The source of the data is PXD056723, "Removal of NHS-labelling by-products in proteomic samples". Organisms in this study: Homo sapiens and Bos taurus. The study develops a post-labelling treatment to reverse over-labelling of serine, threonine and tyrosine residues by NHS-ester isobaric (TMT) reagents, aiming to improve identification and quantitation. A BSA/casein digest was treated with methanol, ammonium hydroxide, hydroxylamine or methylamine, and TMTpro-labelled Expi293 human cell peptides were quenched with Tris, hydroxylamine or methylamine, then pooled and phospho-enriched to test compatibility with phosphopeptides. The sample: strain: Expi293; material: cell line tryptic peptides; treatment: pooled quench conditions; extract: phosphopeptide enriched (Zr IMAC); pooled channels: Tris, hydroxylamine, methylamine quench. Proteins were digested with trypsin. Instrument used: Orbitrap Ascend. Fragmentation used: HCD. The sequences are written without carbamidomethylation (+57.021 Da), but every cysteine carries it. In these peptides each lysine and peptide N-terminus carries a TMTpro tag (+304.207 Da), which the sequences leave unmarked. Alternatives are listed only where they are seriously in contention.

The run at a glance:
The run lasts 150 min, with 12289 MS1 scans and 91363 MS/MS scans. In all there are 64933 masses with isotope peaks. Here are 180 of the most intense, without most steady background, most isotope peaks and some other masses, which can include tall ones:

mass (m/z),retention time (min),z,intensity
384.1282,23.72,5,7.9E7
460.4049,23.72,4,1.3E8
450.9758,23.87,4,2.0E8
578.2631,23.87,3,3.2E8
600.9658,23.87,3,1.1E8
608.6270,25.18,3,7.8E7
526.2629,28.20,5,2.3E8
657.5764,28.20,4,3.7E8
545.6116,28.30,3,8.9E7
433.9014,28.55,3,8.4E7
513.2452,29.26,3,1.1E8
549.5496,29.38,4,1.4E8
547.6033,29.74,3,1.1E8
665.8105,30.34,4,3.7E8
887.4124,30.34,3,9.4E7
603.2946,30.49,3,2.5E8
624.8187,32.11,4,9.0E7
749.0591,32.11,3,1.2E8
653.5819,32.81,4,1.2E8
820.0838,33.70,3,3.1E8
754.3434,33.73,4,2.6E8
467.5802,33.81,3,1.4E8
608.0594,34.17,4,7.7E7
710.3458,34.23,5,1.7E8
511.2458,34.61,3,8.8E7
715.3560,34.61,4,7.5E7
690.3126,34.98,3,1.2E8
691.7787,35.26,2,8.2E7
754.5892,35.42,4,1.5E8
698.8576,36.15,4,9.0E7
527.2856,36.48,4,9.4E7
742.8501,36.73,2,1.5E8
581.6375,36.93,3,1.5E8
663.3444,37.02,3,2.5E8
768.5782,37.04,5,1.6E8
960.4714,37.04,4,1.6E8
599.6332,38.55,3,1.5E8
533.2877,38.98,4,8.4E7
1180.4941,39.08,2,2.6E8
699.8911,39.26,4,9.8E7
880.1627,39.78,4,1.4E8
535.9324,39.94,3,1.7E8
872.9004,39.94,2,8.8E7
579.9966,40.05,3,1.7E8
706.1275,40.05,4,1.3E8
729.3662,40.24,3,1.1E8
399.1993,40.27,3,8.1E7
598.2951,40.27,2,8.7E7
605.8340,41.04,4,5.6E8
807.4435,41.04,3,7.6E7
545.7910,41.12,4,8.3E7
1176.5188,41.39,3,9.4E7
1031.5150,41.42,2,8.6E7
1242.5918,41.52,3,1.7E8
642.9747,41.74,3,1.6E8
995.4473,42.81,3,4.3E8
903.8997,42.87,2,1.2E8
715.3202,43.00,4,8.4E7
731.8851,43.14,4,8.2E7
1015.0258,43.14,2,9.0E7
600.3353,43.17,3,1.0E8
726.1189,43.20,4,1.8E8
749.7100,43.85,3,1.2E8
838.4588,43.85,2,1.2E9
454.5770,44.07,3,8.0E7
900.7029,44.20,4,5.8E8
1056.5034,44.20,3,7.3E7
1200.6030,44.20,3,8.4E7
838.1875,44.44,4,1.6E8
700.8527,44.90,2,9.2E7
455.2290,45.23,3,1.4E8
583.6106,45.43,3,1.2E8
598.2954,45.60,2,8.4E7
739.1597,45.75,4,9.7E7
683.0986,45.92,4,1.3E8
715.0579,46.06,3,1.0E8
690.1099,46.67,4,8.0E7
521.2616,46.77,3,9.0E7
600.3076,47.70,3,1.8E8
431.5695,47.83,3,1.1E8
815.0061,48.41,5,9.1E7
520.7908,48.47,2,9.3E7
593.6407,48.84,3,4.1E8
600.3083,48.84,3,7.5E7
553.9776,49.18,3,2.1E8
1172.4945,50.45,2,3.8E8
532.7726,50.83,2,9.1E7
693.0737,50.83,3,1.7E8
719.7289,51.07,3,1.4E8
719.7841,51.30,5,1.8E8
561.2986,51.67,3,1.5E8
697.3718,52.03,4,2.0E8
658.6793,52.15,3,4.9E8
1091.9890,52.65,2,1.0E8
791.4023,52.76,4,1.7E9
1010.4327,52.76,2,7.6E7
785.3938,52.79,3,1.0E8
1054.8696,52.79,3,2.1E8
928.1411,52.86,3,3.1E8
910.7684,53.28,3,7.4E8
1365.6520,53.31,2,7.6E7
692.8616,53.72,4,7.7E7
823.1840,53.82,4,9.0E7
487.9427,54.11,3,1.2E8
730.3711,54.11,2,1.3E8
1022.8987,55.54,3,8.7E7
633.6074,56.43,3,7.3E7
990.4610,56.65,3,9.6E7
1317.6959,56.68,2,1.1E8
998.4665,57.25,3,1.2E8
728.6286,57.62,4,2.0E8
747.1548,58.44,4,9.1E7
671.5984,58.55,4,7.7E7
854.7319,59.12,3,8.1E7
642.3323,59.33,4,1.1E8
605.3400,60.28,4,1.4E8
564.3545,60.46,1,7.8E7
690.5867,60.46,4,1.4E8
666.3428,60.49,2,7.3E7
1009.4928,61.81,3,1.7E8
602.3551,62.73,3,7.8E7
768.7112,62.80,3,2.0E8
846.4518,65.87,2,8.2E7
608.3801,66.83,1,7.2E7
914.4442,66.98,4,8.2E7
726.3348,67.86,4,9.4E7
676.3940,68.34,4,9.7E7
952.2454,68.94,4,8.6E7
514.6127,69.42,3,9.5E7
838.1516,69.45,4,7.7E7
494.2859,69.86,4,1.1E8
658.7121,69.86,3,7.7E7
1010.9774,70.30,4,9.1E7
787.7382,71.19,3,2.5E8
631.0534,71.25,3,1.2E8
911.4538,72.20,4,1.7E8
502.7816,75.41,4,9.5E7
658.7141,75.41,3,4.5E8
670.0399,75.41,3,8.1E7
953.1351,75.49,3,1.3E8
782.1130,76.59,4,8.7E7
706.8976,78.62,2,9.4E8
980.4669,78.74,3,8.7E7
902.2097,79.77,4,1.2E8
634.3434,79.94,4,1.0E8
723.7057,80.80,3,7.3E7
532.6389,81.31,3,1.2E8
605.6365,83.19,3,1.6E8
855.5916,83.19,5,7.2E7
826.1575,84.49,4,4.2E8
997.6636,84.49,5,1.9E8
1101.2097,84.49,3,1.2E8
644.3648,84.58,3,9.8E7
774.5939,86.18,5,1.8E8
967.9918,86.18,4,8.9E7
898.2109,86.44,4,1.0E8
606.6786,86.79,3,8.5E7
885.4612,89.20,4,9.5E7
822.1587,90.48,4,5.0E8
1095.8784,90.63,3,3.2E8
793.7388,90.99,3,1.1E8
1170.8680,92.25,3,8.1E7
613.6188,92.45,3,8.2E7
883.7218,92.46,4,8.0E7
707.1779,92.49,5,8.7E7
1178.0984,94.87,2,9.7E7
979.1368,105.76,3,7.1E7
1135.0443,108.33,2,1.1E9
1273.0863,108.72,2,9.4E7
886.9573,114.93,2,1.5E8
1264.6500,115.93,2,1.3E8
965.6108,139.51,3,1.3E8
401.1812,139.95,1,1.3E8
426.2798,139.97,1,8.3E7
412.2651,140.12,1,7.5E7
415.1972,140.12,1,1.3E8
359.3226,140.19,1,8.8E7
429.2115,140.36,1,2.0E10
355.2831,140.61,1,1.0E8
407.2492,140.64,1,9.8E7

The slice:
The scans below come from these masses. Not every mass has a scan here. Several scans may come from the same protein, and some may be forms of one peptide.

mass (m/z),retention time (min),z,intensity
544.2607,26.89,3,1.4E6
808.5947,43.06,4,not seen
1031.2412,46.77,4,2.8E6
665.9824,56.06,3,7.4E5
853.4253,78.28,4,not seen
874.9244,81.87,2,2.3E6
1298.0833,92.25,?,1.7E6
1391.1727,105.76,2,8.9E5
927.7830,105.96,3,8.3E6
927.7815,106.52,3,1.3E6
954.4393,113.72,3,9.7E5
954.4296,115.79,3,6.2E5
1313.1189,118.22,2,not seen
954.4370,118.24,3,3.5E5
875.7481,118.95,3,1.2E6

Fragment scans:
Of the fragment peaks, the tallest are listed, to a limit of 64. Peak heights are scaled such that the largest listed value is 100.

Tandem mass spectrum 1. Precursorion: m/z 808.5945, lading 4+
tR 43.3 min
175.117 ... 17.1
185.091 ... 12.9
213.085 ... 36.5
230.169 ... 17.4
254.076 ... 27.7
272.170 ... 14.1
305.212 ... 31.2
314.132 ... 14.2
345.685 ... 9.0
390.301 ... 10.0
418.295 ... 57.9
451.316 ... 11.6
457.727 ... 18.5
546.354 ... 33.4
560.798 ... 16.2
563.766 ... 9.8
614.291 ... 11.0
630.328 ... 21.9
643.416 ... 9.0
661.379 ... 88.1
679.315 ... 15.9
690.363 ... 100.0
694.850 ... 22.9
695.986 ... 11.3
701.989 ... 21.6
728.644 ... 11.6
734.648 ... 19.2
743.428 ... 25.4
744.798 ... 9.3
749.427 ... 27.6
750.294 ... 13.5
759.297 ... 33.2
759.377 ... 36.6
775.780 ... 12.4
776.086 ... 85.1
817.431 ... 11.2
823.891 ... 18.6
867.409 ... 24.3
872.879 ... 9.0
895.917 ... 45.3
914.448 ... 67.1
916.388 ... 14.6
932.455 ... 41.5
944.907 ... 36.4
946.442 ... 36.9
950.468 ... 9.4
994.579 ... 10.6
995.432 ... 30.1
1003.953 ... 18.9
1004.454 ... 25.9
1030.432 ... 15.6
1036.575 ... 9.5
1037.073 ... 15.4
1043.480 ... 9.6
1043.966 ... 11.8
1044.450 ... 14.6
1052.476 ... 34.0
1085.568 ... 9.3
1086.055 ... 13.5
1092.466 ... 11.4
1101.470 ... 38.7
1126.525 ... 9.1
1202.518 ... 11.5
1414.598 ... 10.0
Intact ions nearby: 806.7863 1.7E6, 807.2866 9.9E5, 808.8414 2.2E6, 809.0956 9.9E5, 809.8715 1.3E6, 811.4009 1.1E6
Fragment assignments:
- y1, 175.117
- internal-SP, 185.091
- internal-DP, 213.085
- y2, 272.170
- cleaved tag, 305.212
- internal-PDT, 314.132
- y6^2, 345.685
- a1, 390.301
- b1, 418.295
- b2, 546.354
- y12-H3PO4^2, 630.328
- b3, 661.379
- y12^2, 679.315
- y6, 690.363
- y13-H3PO4^2, 694.850
- y20^3, 734.648
- y7-H3PO4, 759.377
- b5-H3PO4, 817.431
- y15-H3PO4^2, 823.891
- y16-H3PO4^2, 867.409
- y15^2, 872.879
- y17-H3PO4^2, 895.917
- y16^2, 916.388
- b6-H3PO4, 932.455
- y17^2, 944.907
- y18-H3PO4^2, 946.442
- y18^2, 995.432
- y19-H3PO4^2, 1003.953
- y19-H3PO4^2 13C, 1004.454
- b6, 1030.432
- y20-H3PO4^2, 1052.476
- y20-H2O^2, 1092.466
- y20^2, 1101.470
Rank 1: LQDS[Phospho]SDPDTGSEEEGSSRLS[Phospho]PPHSPR (55%) / LQDSS[Phospho]DPDTGSEEEGSSRLS[Phospho]PPHSPR (30%) / LQDS[Phospho]SDPDTGSEEEGSS[Phospho]RLSPPHSPR (5%)
Same sequence; the site is what is uncertain.
From: Rho guanine nucleotide exchange factor 2 (ARHGEF2, Q92974)

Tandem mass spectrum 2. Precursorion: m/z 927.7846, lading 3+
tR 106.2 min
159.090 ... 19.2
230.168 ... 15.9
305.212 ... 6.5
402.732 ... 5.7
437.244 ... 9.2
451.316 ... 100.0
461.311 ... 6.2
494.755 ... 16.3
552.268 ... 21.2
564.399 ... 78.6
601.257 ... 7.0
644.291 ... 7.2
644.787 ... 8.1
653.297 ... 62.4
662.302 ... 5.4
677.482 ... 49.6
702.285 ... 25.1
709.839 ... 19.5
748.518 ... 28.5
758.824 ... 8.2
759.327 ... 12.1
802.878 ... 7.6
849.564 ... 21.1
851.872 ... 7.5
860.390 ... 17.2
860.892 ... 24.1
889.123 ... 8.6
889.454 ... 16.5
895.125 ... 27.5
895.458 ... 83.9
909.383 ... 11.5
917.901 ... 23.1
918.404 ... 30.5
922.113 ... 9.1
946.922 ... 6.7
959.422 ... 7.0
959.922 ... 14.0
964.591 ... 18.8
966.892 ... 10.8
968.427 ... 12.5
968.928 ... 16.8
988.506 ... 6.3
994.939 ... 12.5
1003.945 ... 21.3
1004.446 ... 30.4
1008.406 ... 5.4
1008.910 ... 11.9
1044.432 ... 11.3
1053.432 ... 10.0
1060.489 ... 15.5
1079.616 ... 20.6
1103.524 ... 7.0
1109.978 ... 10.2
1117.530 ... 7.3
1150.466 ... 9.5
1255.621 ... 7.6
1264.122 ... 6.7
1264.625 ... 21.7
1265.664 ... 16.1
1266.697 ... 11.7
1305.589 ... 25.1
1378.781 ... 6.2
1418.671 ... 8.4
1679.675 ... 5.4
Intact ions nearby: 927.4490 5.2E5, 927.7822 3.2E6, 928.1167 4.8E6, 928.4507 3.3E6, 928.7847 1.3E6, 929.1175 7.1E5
Fragment assignments:
- W immonium, 159.090
- cleaved tag, 305.212
- b5^2, 402.732
- b6-H3PO4^2, 437.244
- y1, 451.316
- b1, 461.311
- b7-H3PO4^2, 494.755
- b8-H3PO4^2, 552.268
- y2, 564.399
- b8^2, 601.257
- b10-H3PO4^2, 653.297
- y3, 677.482
- b10^2, 702.285
- b11-H3PO4^2, 709.839
- y4, 748.518
- b11^2, 758.824
- b11^2 13C, 759.327
- b12-H3PO4^2, 802.878
- y5, 849.564
- b12^2, 851.872
- b13-H3PO4^2, 860.390
- b13-H3PO4^2 13C, 860.892
- parent-H3PO4^3, 895.125
- parent-H3PO4^3 13C, 895.458
- b13^2, 909.383
- b14-H3PO4^2, 917.901
- b14-H3PO4^2 13C, 918.404
- parent-NH3^3, 922.113
- y6, 964.591
- b14^2, 966.892
- b15-H3PO4^2, 968.427
- b15-H3PO4^2 13C, 968.928
- b7-H3PO4, 988.506
- b16-H3PO4^2, 1003.945
- b16-H3PO4^2 13C, 1004.446
- b15-H2O^2, 1008.406
- b15-NH3^2, 1008.910
- b17-H3PO4^2, 1060.489
- y7, 1079.616
- b8-H3PO4, 1103.524
- b10-H3PO4, 1305.589
- y9, 1378.781
- b11-H3PO4, 1418.671
Rank 1: RGTGQS[Phospho]DDSDIWDDTALIK (98%)
From: Survival motor neuron protein (SMN1, Q16637)

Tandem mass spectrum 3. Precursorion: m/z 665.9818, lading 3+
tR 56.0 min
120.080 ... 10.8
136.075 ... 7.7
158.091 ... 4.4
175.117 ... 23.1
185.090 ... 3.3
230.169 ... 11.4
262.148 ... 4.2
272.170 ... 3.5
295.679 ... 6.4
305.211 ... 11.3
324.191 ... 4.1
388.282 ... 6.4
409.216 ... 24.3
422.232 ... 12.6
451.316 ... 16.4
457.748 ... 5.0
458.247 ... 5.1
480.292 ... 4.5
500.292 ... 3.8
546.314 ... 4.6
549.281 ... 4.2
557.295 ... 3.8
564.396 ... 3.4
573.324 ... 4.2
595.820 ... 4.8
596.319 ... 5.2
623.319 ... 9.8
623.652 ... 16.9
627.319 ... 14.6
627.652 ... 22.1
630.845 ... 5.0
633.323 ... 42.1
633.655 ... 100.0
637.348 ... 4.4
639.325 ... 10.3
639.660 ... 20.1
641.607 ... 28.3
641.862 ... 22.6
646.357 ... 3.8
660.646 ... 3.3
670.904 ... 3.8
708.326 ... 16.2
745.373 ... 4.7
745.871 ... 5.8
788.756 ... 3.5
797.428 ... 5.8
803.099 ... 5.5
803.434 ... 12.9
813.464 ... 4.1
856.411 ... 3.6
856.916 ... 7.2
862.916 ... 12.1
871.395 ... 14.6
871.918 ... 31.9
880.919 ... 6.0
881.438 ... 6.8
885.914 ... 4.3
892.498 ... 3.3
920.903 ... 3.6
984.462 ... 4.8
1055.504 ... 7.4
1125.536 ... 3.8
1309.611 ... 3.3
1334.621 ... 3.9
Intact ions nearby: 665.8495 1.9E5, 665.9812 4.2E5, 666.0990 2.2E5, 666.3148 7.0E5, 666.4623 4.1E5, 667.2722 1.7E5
Fragment assignments:
- F immonium, 120.080
- Y immonium, 136.075
- y1-NH3, 158.091
- y1, 175.117
- b2^2, 295.679
- cleaved tag, 305.211
- y3, 409.216
- b5-H3PO4^2, 422.232
- b6-H3PO4^2, 457.748
- b6-H3PO4^2 13C, 458.247
- b2-NH3, 573.324
- b8-H3PO4^2, 595.820
- b8-H3PO4^2 13C, 596.319
- parent-H3PO4^3, 633.323
- y6, 708.326
- b11-H3PO4^2, 745.373
- b11-H3PO4^2 13C, 745.871
- y7, 871.395
- y8, 984.462
- y9, 1055.504
- b7, 1125.536
Rank 1: ERPSS[Phospho]AIYPSDSFR (75%) / ERPS[Phospho]SAIYPSDSFR (25%)
Same sequence; the site is what is uncertain.
From: Rho guanine nucleotide exchange factor 2 (ARHGEF2, Q92974)

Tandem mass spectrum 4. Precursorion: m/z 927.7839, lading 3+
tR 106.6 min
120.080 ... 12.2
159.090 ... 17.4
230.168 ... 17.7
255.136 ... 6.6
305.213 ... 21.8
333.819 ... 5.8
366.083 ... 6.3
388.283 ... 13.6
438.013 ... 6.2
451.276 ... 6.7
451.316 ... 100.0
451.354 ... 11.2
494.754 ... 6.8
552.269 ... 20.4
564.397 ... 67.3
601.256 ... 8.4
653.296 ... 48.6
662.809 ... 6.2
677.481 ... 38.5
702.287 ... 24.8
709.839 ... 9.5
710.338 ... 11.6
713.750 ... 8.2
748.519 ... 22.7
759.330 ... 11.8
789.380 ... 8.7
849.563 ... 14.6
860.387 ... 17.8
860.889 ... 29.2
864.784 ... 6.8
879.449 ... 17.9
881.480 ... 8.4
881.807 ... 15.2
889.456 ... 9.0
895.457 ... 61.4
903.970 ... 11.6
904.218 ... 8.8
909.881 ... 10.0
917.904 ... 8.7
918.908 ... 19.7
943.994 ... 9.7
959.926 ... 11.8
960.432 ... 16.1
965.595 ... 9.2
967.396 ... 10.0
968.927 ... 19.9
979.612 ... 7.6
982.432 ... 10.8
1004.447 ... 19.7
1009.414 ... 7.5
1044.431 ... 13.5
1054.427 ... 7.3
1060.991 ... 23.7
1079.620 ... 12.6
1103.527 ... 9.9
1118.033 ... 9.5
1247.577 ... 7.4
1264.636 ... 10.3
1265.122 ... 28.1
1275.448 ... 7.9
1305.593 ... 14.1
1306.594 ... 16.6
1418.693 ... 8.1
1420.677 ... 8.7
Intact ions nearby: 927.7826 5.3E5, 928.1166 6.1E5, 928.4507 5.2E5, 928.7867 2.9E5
Same precursor as scan 2 and at about the same time. Shared peaks include scan 2's b8^2, b10^2, y1, y2, y3, y4, y5 and y7.
Fragment assignments:
- W immonium, 159.090
- cleaved tag, 305.213
- y1, 451.316
- b7-H3PO4^2, 494.754
- b8-H3PO4^2, 552.269
- y2, 564.397
- b8^2, 601.256
- b10-H3PO4^2, 653.296
- y3, 677.481
- b10^2, 702.287
- b11-H3PO4^2, 709.839
- b11-H3PO4^2 13C, 710.338
- y4, 748.519
- y5, 849.563
- b13-H3PO4^2, 860.387
- b13-H3PO4^2 13C, 860.889
- b14-H3PO4^2, 917.904
- y7, 1079.620
- b8-H3PO4, 1103.527
- b10-H3PO4, 1305.593
- b10-H3PO4 13C, 1306.594
Rank 1: RGTGQS[Phospho]DDSDIWDDTALIK (85%) / RGT[Phospho]GQSDDSDIWDDTALIK (10%)
Same sequence; the site is what is uncertain.
From: Survival motor neuron protein (SMN1, Q16637)

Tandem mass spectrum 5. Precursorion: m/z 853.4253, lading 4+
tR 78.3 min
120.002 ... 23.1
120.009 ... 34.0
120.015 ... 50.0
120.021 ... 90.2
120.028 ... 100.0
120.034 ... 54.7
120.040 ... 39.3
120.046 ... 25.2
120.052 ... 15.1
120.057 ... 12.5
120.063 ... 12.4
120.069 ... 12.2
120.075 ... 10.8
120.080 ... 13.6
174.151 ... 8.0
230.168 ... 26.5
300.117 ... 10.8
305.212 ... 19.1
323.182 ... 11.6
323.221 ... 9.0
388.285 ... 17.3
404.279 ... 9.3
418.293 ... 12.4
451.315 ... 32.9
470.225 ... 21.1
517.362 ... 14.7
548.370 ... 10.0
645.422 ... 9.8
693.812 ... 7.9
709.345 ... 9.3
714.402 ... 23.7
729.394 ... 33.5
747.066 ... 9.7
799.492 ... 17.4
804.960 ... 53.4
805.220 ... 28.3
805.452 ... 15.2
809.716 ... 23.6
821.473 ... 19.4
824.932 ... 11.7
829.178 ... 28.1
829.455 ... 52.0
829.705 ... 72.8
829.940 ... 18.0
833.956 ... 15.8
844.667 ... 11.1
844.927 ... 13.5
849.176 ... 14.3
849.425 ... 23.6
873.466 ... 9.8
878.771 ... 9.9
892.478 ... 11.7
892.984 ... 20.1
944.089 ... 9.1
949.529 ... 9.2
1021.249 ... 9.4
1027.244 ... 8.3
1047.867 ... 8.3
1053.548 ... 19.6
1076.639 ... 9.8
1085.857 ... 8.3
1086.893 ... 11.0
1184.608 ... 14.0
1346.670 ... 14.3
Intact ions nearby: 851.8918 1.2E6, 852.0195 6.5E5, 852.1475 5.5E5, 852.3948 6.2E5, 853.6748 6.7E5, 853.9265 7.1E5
Fragment assignments:
- cleaved tag, 305.212
- b3-H2O^2, 323.182
- y1, 451.315
- y8^2, 714.402
- parent-NH3^4, 849.176
- parent-NH3^4 13C, 849.425
- y12^2, 892.478
- y12^2 13C, 892.984
Rank 1: RDSLTS[Phospho]PEDELGAEVGDEAGDKK (40%) / RDS[Phospho]LTSPEDELGAEVGDEAGDKK (15%) / other (45%)
Same sequence; the site is what is uncertain.
From: Protein FAM171A2 (FAM171A2, A8MVW0), if the peptide is right

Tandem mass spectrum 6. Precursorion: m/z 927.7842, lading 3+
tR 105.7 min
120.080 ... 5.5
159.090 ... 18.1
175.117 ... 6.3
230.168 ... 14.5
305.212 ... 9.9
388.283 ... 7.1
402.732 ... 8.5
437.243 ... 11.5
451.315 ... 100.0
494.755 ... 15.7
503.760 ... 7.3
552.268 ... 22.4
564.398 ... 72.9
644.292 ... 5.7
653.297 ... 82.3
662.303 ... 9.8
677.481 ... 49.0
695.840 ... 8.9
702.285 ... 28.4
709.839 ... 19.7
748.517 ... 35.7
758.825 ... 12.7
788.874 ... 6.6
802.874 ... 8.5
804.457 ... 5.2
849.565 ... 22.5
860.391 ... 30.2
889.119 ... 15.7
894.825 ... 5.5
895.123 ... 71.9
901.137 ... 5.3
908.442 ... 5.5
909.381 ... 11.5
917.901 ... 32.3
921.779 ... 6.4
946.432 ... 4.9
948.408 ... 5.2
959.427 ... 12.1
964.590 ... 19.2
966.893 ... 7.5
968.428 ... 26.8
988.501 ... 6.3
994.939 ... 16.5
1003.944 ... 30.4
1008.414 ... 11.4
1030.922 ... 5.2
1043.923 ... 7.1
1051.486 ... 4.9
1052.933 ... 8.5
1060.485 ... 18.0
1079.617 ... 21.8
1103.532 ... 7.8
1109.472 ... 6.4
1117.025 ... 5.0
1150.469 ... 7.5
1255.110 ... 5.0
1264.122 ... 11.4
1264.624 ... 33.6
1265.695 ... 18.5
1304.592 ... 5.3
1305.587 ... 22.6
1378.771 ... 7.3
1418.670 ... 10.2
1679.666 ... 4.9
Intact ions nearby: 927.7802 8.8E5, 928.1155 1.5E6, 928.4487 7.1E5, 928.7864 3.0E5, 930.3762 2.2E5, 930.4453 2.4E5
The same precursor as scan 4. Recurring here: that scan's b10^2, y1, y2, y3, y4, y5 and y7.
Fragment assignments:
- W immonium, 159.090
- cleaved tag, 305.212
- b5^2, 402.732
- b6-H3PO4^2, 437.243
- y1, 451.315
- b7-H3PO4^2, 494.755
- b8-H3PO4^2, 552.268
- y2, 564.398
- b10-H3PO4^2, 653.297
- y3, 677.481
- b10^2, 702.285
- b11-H3PO4^2, 709.839
- y4, 748.517
- b11^2, 758.825
- b12-H3PO4^2, 802.874
- b5, 804.457
- y5, 849.565
- b13-H3PO4^2, 860.391
- parent-H3PO4^3, 895.123
- b13^2, 909.381
- b14-H3PO4^2, 917.901
- parent-H2O^3, 921.779
- y6, 964.590
- b14^2, 966.893
- b15-H3PO4^2, 968.428
- b7-H3PO4, 988.501
- b16-H3PO4^2, 1003.944
- b15-H2O^2, 1008.414
- b16-H2O^2, 1043.923
- b16^2, 1052.933
- b17-H3PO4^2, 1060.485
- y7, 1079.617
- b8-H3PO4, 1103.532
- b17^2, 1109.472
- b18-H3PO4^2, 1117.025
- y8, 1265.695
- b10-H3PO4, 1305.587
- y9, 1378.771
- b11-H3PO4, 1418.670
Rank 1: RGTGQS[Phospho]DDSDIWDDTALIK (99%)
From: Survival motor neuron protein (SMN1, Q16637)

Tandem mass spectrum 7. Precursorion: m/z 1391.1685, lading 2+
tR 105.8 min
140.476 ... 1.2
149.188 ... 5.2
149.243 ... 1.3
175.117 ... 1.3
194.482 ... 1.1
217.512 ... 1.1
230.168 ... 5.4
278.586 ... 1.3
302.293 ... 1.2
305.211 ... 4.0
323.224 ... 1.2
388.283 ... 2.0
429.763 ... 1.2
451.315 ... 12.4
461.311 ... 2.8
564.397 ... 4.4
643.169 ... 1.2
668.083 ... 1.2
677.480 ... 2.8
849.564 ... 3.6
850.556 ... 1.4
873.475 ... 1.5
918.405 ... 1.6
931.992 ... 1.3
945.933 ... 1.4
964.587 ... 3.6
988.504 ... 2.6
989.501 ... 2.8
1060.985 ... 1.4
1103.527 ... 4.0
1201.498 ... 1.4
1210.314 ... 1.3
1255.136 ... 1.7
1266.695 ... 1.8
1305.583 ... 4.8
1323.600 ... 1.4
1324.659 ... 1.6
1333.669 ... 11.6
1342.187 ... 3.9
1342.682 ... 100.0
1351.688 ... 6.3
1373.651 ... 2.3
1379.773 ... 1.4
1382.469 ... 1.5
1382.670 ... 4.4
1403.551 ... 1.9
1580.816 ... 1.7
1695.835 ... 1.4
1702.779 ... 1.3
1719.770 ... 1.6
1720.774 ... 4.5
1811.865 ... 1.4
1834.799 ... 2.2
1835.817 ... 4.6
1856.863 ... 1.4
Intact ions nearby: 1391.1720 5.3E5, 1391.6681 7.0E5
The same neutral mass as scan 4, in a different charge state. Shared peaks include scan 4's y1, y2, y3 and y5.
Fragment assignments:
- cleaved tag, 305.211
- y1, 451.315
- b1, 461.311
- y2, 564.397
- y3, 677.480
- y5, 849.564
- b6-H3PO4, 873.475
- y6, 964.587
- b7-H3PO4, 988.504
- b7-H3PO4 13C, 989.501
- b8-H3PO4, 1103.527
- b8, 1201.498
- b10-H3PO4, 1305.583
- parent-H3PO4^2, 1342.187
- b10, 1403.551
- y11, 1580.816
- b13-H3PO4, 1719.770
- b14-H3PO4, 1834.799
- b14-H3PO4 13C, 1835.817
Rank 1: RGTGQS[Phospho]DDSDIWDDTALIK (75%) / RGT[Phospho]GQSDDSDIWDDTALIK (25%)
Same sequence; the site is what is uncertain.
From: Survival motor neuron protein (SMN1, Q16637)

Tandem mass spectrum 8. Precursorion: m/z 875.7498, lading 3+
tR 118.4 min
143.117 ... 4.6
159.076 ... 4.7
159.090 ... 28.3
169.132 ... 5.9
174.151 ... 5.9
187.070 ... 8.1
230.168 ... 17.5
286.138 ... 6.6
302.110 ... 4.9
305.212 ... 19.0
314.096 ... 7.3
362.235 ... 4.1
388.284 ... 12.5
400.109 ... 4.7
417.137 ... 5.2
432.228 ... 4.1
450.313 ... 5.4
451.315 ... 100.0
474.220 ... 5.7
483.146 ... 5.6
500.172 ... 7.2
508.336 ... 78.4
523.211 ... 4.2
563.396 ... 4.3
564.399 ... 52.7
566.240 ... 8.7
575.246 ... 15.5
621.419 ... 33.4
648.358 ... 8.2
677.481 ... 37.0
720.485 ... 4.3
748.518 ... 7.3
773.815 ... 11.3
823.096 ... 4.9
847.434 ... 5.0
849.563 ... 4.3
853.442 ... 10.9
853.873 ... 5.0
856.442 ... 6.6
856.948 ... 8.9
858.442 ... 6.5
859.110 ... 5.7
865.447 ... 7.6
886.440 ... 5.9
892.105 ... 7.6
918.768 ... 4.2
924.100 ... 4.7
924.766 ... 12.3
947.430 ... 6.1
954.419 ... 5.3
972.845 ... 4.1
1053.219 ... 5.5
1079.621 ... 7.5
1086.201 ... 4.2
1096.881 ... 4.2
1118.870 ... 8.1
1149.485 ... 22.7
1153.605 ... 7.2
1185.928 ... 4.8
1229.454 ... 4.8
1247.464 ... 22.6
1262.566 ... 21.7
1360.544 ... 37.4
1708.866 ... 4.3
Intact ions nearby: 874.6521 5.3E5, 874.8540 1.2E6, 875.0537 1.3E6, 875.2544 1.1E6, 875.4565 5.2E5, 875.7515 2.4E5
Relative to scan 4, the neutral mass is about 156.10 Da lighter. The peaks in common include scan 4's y1, y2, y3, y4, y5 and y7.
Fragment assignments:
- internal-TG, 159.076
- W immonium, 159.090
- internal-WD, 302.110
- cleaved tag, 305.212
- b1, 362.235
- internal-WDD, 417.137
- y1, 451.315
- y2, 564.399
- b4, 648.358
- y3, 677.481
- y4, 748.518
- y5, 849.563
- b7-H3PO4, 947.430
- y7, 1079.621
- b9-H3PO4, 1149.485
- b9-H2O, 1229.454
- b9, 1247.464
- b10-H3PO4, 1262.566
- b10, 1360.544
Rank 1: GTGQS[Phospho]DDSDIWDDTALIK (99%)
From: Survival motor neuron protein (SMN1, Q16637)

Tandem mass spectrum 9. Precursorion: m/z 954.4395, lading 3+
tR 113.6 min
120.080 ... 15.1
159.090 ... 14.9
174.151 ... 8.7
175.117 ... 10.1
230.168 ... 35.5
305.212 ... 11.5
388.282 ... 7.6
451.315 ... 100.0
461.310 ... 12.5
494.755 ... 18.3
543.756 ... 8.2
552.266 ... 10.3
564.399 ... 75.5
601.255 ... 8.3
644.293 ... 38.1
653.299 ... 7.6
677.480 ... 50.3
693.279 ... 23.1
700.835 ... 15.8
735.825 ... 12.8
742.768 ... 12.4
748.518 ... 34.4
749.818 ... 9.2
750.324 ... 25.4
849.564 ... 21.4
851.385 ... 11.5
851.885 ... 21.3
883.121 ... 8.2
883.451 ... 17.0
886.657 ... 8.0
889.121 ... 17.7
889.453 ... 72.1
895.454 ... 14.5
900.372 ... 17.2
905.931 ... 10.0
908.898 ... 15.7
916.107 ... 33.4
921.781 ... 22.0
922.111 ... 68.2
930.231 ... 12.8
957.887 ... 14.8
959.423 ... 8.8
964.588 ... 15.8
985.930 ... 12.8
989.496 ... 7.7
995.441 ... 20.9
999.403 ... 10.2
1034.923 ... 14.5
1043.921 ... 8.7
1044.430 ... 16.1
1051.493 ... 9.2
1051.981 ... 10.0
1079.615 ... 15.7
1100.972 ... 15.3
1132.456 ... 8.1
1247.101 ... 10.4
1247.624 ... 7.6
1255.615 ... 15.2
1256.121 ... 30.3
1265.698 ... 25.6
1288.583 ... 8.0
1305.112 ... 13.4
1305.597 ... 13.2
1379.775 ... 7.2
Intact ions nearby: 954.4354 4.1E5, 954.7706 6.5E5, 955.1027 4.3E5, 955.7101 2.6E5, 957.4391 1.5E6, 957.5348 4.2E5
Relative to scan 2, this peptide measures about 79.96 Da heavier. Shared peaks include scan 2's b8^2, y1, y2, y3, y4, y5, y6 and y7.
Fragment assignments:
- W immonium, 159.090
- cleaved tag, 305.212
- y1, 451.315
- b1, 461.310
- b7-H3PO4^2, 494.755
- b8-H3PO4^2, 552.266
- y2, 564.399
- b8^2, 601.255
- y3, 677.480
- b10-H3PO4^2, 693.279
- y4, 748.518
- b11-H3PO4^2, 749.818
- y5, 849.564
- b13-H3PO4^2, 900.372
- parent-H3PO4^3, 921.781
- parent-H3PO4^3 13C, 922.111
- b14-H3PO4^2, 957.887
- y6, 964.588
- b16-H3PO4^2, 1043.921
- b16-H3PO4^2 13C, 1044.430
- y7, 1079.615
- y8, 1265.698
Rank 1: RGTGQS[Phospho]DDS[Phospho]DIWDDTALIK (85%) / RGT[Phospho]GQSDDS[Phospho]DIWDDTALIK (15%)
Same sequence; the site is what is uncertain.
From: Survival motor neuron protein (SMN1, Q16637)

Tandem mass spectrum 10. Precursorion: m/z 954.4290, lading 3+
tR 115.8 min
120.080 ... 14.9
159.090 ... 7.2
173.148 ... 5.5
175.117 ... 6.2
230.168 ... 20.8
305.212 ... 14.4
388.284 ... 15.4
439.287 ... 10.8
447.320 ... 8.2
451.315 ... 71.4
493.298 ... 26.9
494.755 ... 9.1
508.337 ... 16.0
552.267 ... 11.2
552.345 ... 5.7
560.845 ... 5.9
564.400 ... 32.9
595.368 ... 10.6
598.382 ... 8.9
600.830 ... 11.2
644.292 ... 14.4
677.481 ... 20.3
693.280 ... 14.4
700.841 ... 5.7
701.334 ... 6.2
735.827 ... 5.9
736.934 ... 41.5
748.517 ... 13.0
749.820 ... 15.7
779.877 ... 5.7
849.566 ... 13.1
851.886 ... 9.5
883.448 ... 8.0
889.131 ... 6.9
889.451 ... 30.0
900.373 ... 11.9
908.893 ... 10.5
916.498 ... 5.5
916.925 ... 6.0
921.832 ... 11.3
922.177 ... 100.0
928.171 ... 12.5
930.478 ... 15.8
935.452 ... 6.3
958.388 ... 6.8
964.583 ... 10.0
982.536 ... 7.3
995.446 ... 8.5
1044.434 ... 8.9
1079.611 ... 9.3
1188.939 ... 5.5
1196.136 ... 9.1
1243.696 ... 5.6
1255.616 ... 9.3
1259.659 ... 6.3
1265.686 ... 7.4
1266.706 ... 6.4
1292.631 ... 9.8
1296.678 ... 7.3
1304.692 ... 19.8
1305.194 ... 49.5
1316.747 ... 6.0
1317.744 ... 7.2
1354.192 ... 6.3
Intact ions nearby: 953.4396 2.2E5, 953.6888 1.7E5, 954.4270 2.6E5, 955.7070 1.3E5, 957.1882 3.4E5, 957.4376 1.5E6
The same precursor as scan 9, but 2 min later. The peaks in common include that scan's y1, y2, y3, y4, y5, y6, y7 and y8.
Fragment assignments:
- W immonium, 159.090
- cleaved tag, 305.212
- y1, 451.315
- b7-H3PO4^2, 494.755
- b8-H3PO4^2, 552.267
- y2, 564.400
- y3, 677.481
- b10-H3PO4^2, 693.280
- y4, 748.517
- b11-H3PO4^2, 749.820
- y5, 849.566
- b13-H3PO4^2, 900.373
- y6, 964.583
- y7, 1079.611
- y8, 1265.686
Rank 1: RGTGQS[Phospho]DDS[Phospho]DIWDDTALIK (75%) / RGT[Phospho]GQSDDS[Phospho]DIWDDTALIK (15%)
Same sequence; the site is what is uncertain.
From: Survival motor neuron protein (SMN1, Q16637)

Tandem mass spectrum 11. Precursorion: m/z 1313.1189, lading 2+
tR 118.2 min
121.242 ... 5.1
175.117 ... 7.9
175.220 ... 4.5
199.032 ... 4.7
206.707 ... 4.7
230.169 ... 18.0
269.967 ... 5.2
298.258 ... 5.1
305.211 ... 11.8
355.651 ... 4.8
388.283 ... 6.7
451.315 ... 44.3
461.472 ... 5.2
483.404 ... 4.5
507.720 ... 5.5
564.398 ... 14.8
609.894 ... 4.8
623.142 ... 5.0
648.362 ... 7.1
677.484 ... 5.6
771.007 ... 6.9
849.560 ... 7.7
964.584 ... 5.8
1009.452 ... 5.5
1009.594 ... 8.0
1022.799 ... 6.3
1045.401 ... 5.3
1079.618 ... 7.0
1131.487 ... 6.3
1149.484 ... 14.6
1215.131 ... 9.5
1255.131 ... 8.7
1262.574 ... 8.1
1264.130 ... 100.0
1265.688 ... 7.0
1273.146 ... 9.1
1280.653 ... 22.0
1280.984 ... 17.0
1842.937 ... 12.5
The same neutral mass as scan 8, in a different charge state and at about the same time. The peaks in common include scan 8's b4, y1, y2, y3, y5 and y7.
Fragment assignments:
- cleaved tag, 305.211
- y1, 451.315
- y2, 564.398
- b4, 648.362
- y3, 677.484
- y5, 849.560
- y6, 964.584
- b7, 1045.401
- y7, 1079.618
- b9-H3PO4, 1149.484
- b10-H3PO4, 1262.574
- parent-H3PO4^2, 1264.130
- y8, 1265.688
Rank 1: GTGQS[Phospho]DDSDIWDDTALIK (95%)
From: Survival motor neuron protein (SMN1, Q16637)

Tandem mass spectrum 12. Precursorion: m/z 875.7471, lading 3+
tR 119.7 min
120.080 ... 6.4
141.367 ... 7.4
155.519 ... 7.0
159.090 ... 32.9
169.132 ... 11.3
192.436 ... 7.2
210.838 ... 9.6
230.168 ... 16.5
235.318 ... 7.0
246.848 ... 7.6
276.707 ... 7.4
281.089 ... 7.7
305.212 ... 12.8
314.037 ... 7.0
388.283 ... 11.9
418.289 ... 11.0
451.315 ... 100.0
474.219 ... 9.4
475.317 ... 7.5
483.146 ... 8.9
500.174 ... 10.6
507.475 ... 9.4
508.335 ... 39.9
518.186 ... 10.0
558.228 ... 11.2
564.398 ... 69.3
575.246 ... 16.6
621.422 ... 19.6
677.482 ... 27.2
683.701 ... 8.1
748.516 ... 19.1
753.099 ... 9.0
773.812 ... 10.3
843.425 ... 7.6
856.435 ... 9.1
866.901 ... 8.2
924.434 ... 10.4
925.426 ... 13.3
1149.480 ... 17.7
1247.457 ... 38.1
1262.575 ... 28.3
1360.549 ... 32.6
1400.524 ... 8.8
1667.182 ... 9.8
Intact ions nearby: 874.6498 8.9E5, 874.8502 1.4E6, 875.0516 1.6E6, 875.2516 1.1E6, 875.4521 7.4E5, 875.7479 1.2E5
Same neutral mass as scan 11, at another charge, but 2 min later. Recurring here: that scan's y1, y2 and y3.
Fragment assignments:
- W immonium, 159.090
- cleaved tag, 305.212
- y1, 451.315
- internal-WDDT, 518.186
- y2, 564.398
- y3, 677.482
- y4, 748.516
- b9-H3PO4, 1149.480
- b9, 1247.457
- b10-H3PO4, 1262.575
- b10, 1360.549
Rank 1: GTGQS[Phospho]DDSDIWDDTALIK (75%) / GT[Phospho]GQSDDSDIWDDTALIK (10%) / other (15%)
Same sequence; the site is what is uncertain.
From: Survival motor neuron protein (SMN1, Q16637)

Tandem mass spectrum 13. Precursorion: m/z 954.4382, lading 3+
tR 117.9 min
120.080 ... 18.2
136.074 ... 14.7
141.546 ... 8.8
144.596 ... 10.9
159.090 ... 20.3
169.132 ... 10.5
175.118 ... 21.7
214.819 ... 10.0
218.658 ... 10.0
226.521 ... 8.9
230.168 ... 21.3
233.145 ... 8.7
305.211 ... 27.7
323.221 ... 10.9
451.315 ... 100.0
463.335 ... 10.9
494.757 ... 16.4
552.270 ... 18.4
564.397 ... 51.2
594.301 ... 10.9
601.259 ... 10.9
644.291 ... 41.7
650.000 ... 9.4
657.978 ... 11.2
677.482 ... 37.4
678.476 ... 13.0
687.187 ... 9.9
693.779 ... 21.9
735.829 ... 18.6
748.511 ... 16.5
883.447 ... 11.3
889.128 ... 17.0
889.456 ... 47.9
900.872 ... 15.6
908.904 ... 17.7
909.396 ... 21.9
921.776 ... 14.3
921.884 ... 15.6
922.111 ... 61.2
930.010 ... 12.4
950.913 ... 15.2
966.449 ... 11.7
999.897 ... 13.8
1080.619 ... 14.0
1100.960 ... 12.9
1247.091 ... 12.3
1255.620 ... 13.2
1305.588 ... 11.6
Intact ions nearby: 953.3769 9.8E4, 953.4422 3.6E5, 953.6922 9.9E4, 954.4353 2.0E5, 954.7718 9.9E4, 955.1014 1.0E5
Same precursor as scan 9, but 4 min later. A modification may sit on another residue here, which would move the fragments between the two sites. Shared peaks include scan 9's b8^2, y1, y2, y3 and y4.
Fragment assignments:
- W immonium, 159.090
- cleaved tag, 305.211
- y1, 451.315
- b7-H3PO4^2, 494.757
- b8-H3PO4^2, 552.270
- y2, 564.397
- b8^2, 601.259
- y3, 677.482
- b10-NH3^2, 693.779
- y4, 748.511
- b13-NH3^2, 900.872
- b13^2, 909.396
- parent-H3PO4^3, 921.776
- b10-H3PO4, 1305.588
Rank 1: RGTGQS[Phospho]DDSDIWDDT[Phospho]ALIK (65%) / RGT[Phospho]GQSDDSDIWDDT[Phospho]ALIK (10%) / RGTGQS[Phospho]DDS[Phospho]DIWDDTALIK (10%) / other (15%)
Same sequence; the site is what is uncertain.
From: Survival motor neuron protein (SMN1, Q16637)

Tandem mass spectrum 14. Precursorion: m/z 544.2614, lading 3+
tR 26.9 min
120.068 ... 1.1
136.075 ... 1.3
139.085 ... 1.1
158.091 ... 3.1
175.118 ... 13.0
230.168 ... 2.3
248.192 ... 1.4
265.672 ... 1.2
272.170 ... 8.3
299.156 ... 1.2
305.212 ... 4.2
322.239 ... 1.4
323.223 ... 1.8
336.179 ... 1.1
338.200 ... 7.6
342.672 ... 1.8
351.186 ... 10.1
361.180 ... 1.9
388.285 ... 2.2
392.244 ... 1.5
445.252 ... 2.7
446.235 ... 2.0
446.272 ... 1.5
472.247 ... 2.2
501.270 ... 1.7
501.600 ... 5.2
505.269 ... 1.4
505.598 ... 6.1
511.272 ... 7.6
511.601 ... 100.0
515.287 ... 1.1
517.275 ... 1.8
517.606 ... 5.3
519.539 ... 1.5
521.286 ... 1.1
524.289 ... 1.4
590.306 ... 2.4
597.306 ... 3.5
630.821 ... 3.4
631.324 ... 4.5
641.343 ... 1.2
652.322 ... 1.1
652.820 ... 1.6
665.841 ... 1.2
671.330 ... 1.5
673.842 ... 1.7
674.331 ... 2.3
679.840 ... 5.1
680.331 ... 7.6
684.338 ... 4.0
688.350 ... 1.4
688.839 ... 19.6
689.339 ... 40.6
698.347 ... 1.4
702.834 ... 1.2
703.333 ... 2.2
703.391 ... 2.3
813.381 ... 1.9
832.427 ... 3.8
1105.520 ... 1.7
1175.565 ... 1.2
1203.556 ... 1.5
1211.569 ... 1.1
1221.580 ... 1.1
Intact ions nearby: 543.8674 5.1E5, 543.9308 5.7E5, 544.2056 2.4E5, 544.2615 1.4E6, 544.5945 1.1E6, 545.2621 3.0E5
Fragment assignments:
- y1-NH3, 158.091
- y1, 175.118
- y5-NH3^2, 299.156
- cleaved tag, 305.212
- y6-NH3^2, 342.672
- y6^2, 351.186
- y3, 361.180
- b1, 392.244
- y8^2, 472.247
- parent-H3PO4^3, 511.601
- y4, 517.275
- b2, 521.286
- b3-H3PO4, 590.306
- y5-NH3, 597.306
- b10-H3PO4^2, 679.840
- y6-NH3, 684.338
- b4-H3PO4, 703.391
- y7-NH3, 813.381
- b5-H3PO4, 832.427
Rank 1: SES[Phospho]LESPRGER (99%)
From: Rho guanine nucleotide exchange factor 2 (ARHGEF2, Q92974)

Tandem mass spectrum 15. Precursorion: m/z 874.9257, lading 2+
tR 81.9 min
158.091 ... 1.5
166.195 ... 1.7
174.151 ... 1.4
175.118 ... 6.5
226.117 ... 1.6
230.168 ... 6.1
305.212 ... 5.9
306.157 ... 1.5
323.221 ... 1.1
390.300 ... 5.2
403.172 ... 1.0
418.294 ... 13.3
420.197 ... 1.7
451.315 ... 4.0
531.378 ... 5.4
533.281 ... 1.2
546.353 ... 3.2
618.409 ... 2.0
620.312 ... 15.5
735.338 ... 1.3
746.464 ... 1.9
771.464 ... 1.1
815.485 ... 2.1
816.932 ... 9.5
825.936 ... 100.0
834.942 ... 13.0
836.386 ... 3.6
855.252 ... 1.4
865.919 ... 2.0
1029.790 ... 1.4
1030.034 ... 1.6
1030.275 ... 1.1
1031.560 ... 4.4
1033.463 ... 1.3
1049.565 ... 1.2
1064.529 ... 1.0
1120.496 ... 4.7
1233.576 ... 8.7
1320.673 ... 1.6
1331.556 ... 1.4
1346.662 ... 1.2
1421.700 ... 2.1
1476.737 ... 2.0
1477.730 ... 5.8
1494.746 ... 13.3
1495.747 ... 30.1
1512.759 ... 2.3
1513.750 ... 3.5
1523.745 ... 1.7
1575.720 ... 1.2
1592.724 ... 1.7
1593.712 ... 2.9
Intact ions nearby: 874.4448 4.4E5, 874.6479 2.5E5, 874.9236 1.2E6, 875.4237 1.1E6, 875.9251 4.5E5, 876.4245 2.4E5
Fragment assignments:
- y1-NH3, 158.091
- y1, 175.118
- cleaved tag, 305.212
- y2, 306.157
- a1, 390.300
- y3-NH3, 403.172
- b1, 418.294
- y3, 420.197
- b2, 531.378
- y4, 533.281
- b3, 618.409
- y5, 620.312
- y6, 735.338
- b4, 746.464
- b5-H3PO4, 815.485
- parent-H3PO4^2, 825.936
- y7, 836.386
- parent-H2O^2, 865.919
- b7-H3PO4, 1031.560
- y9-H3PO4, 1033.463
- y10-H3PO4, 1120.496
- y11-H3PO4, 1233.576
- y11, 1331.556
Rank 1: ILSQS[Phospho]TDSLNMR (98%)
From: Rho guanine nucleotide exchange factor 2 (ARHGEF2, Q92974)

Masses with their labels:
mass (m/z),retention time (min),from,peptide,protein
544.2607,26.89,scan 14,SES[Phospho]LESPRGER,ARHGEF2
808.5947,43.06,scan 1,LQDS[Phospho]SDPDTGSEEEGSSRLS[Phospho]PPHSPR (site uncertain),ARHGEF2
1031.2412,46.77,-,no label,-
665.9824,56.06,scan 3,ERPSS[Phospho]AIYPSDSFR (site uncertain),ARHGEF2
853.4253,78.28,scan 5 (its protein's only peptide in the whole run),RDSLTS[Phospho]PEDELGAEVGDEAGDKK (only a guess),"FAM171A2, if the peptide is right (rests on one peptide)"
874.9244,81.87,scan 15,ILSQS[Phospho]TDSLNMR,ARHGEF2
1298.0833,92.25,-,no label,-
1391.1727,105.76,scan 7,RGTGQS[Phospho]DDSDIWDDTALIK (site uncertain),SMN1
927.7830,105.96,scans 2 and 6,RGTGQS[Phospho]DDSDIWDDTALIK,SMN1
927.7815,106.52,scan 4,RGTGQS[Phospho]DDSDIWDDTALIK (site uncertain),SMN1
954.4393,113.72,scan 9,RGTGQS[Phospho]DDS[Phospho]DIWDDTALIK (site uncertain),SMN1
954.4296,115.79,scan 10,RGTGQS[Phospho]DDS[Phospho]DIWDDTALIK (site uncertain),SMN1
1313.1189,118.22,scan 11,GTGQS[Phospho]DDSDIWDDTALIK,SMN1
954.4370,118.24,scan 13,RGTGQS[Phospho]DDSDIWDDT[Phospho]ALIK (site uncertain),SMN1
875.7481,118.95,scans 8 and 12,GTGQS[Phospho]DDSDIWDDTALIK,SMN1

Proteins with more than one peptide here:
- Scans 1, 3, 14 and 15: 4 peptides of Rho guanine nucleotide exchange factor 2 (ARHGEF2, Q92974). These scans cover residues 118-131, 170-181, 643-653 and 937-962 of its 986 residues.
- Scans 2, 4, 6, 7, 8, 9, 10, 11, 12 and 13: 2 peptides of Survival motor neuron protein (SMN1, Q16637). These scans cover residues 23-41 of its 294 residues.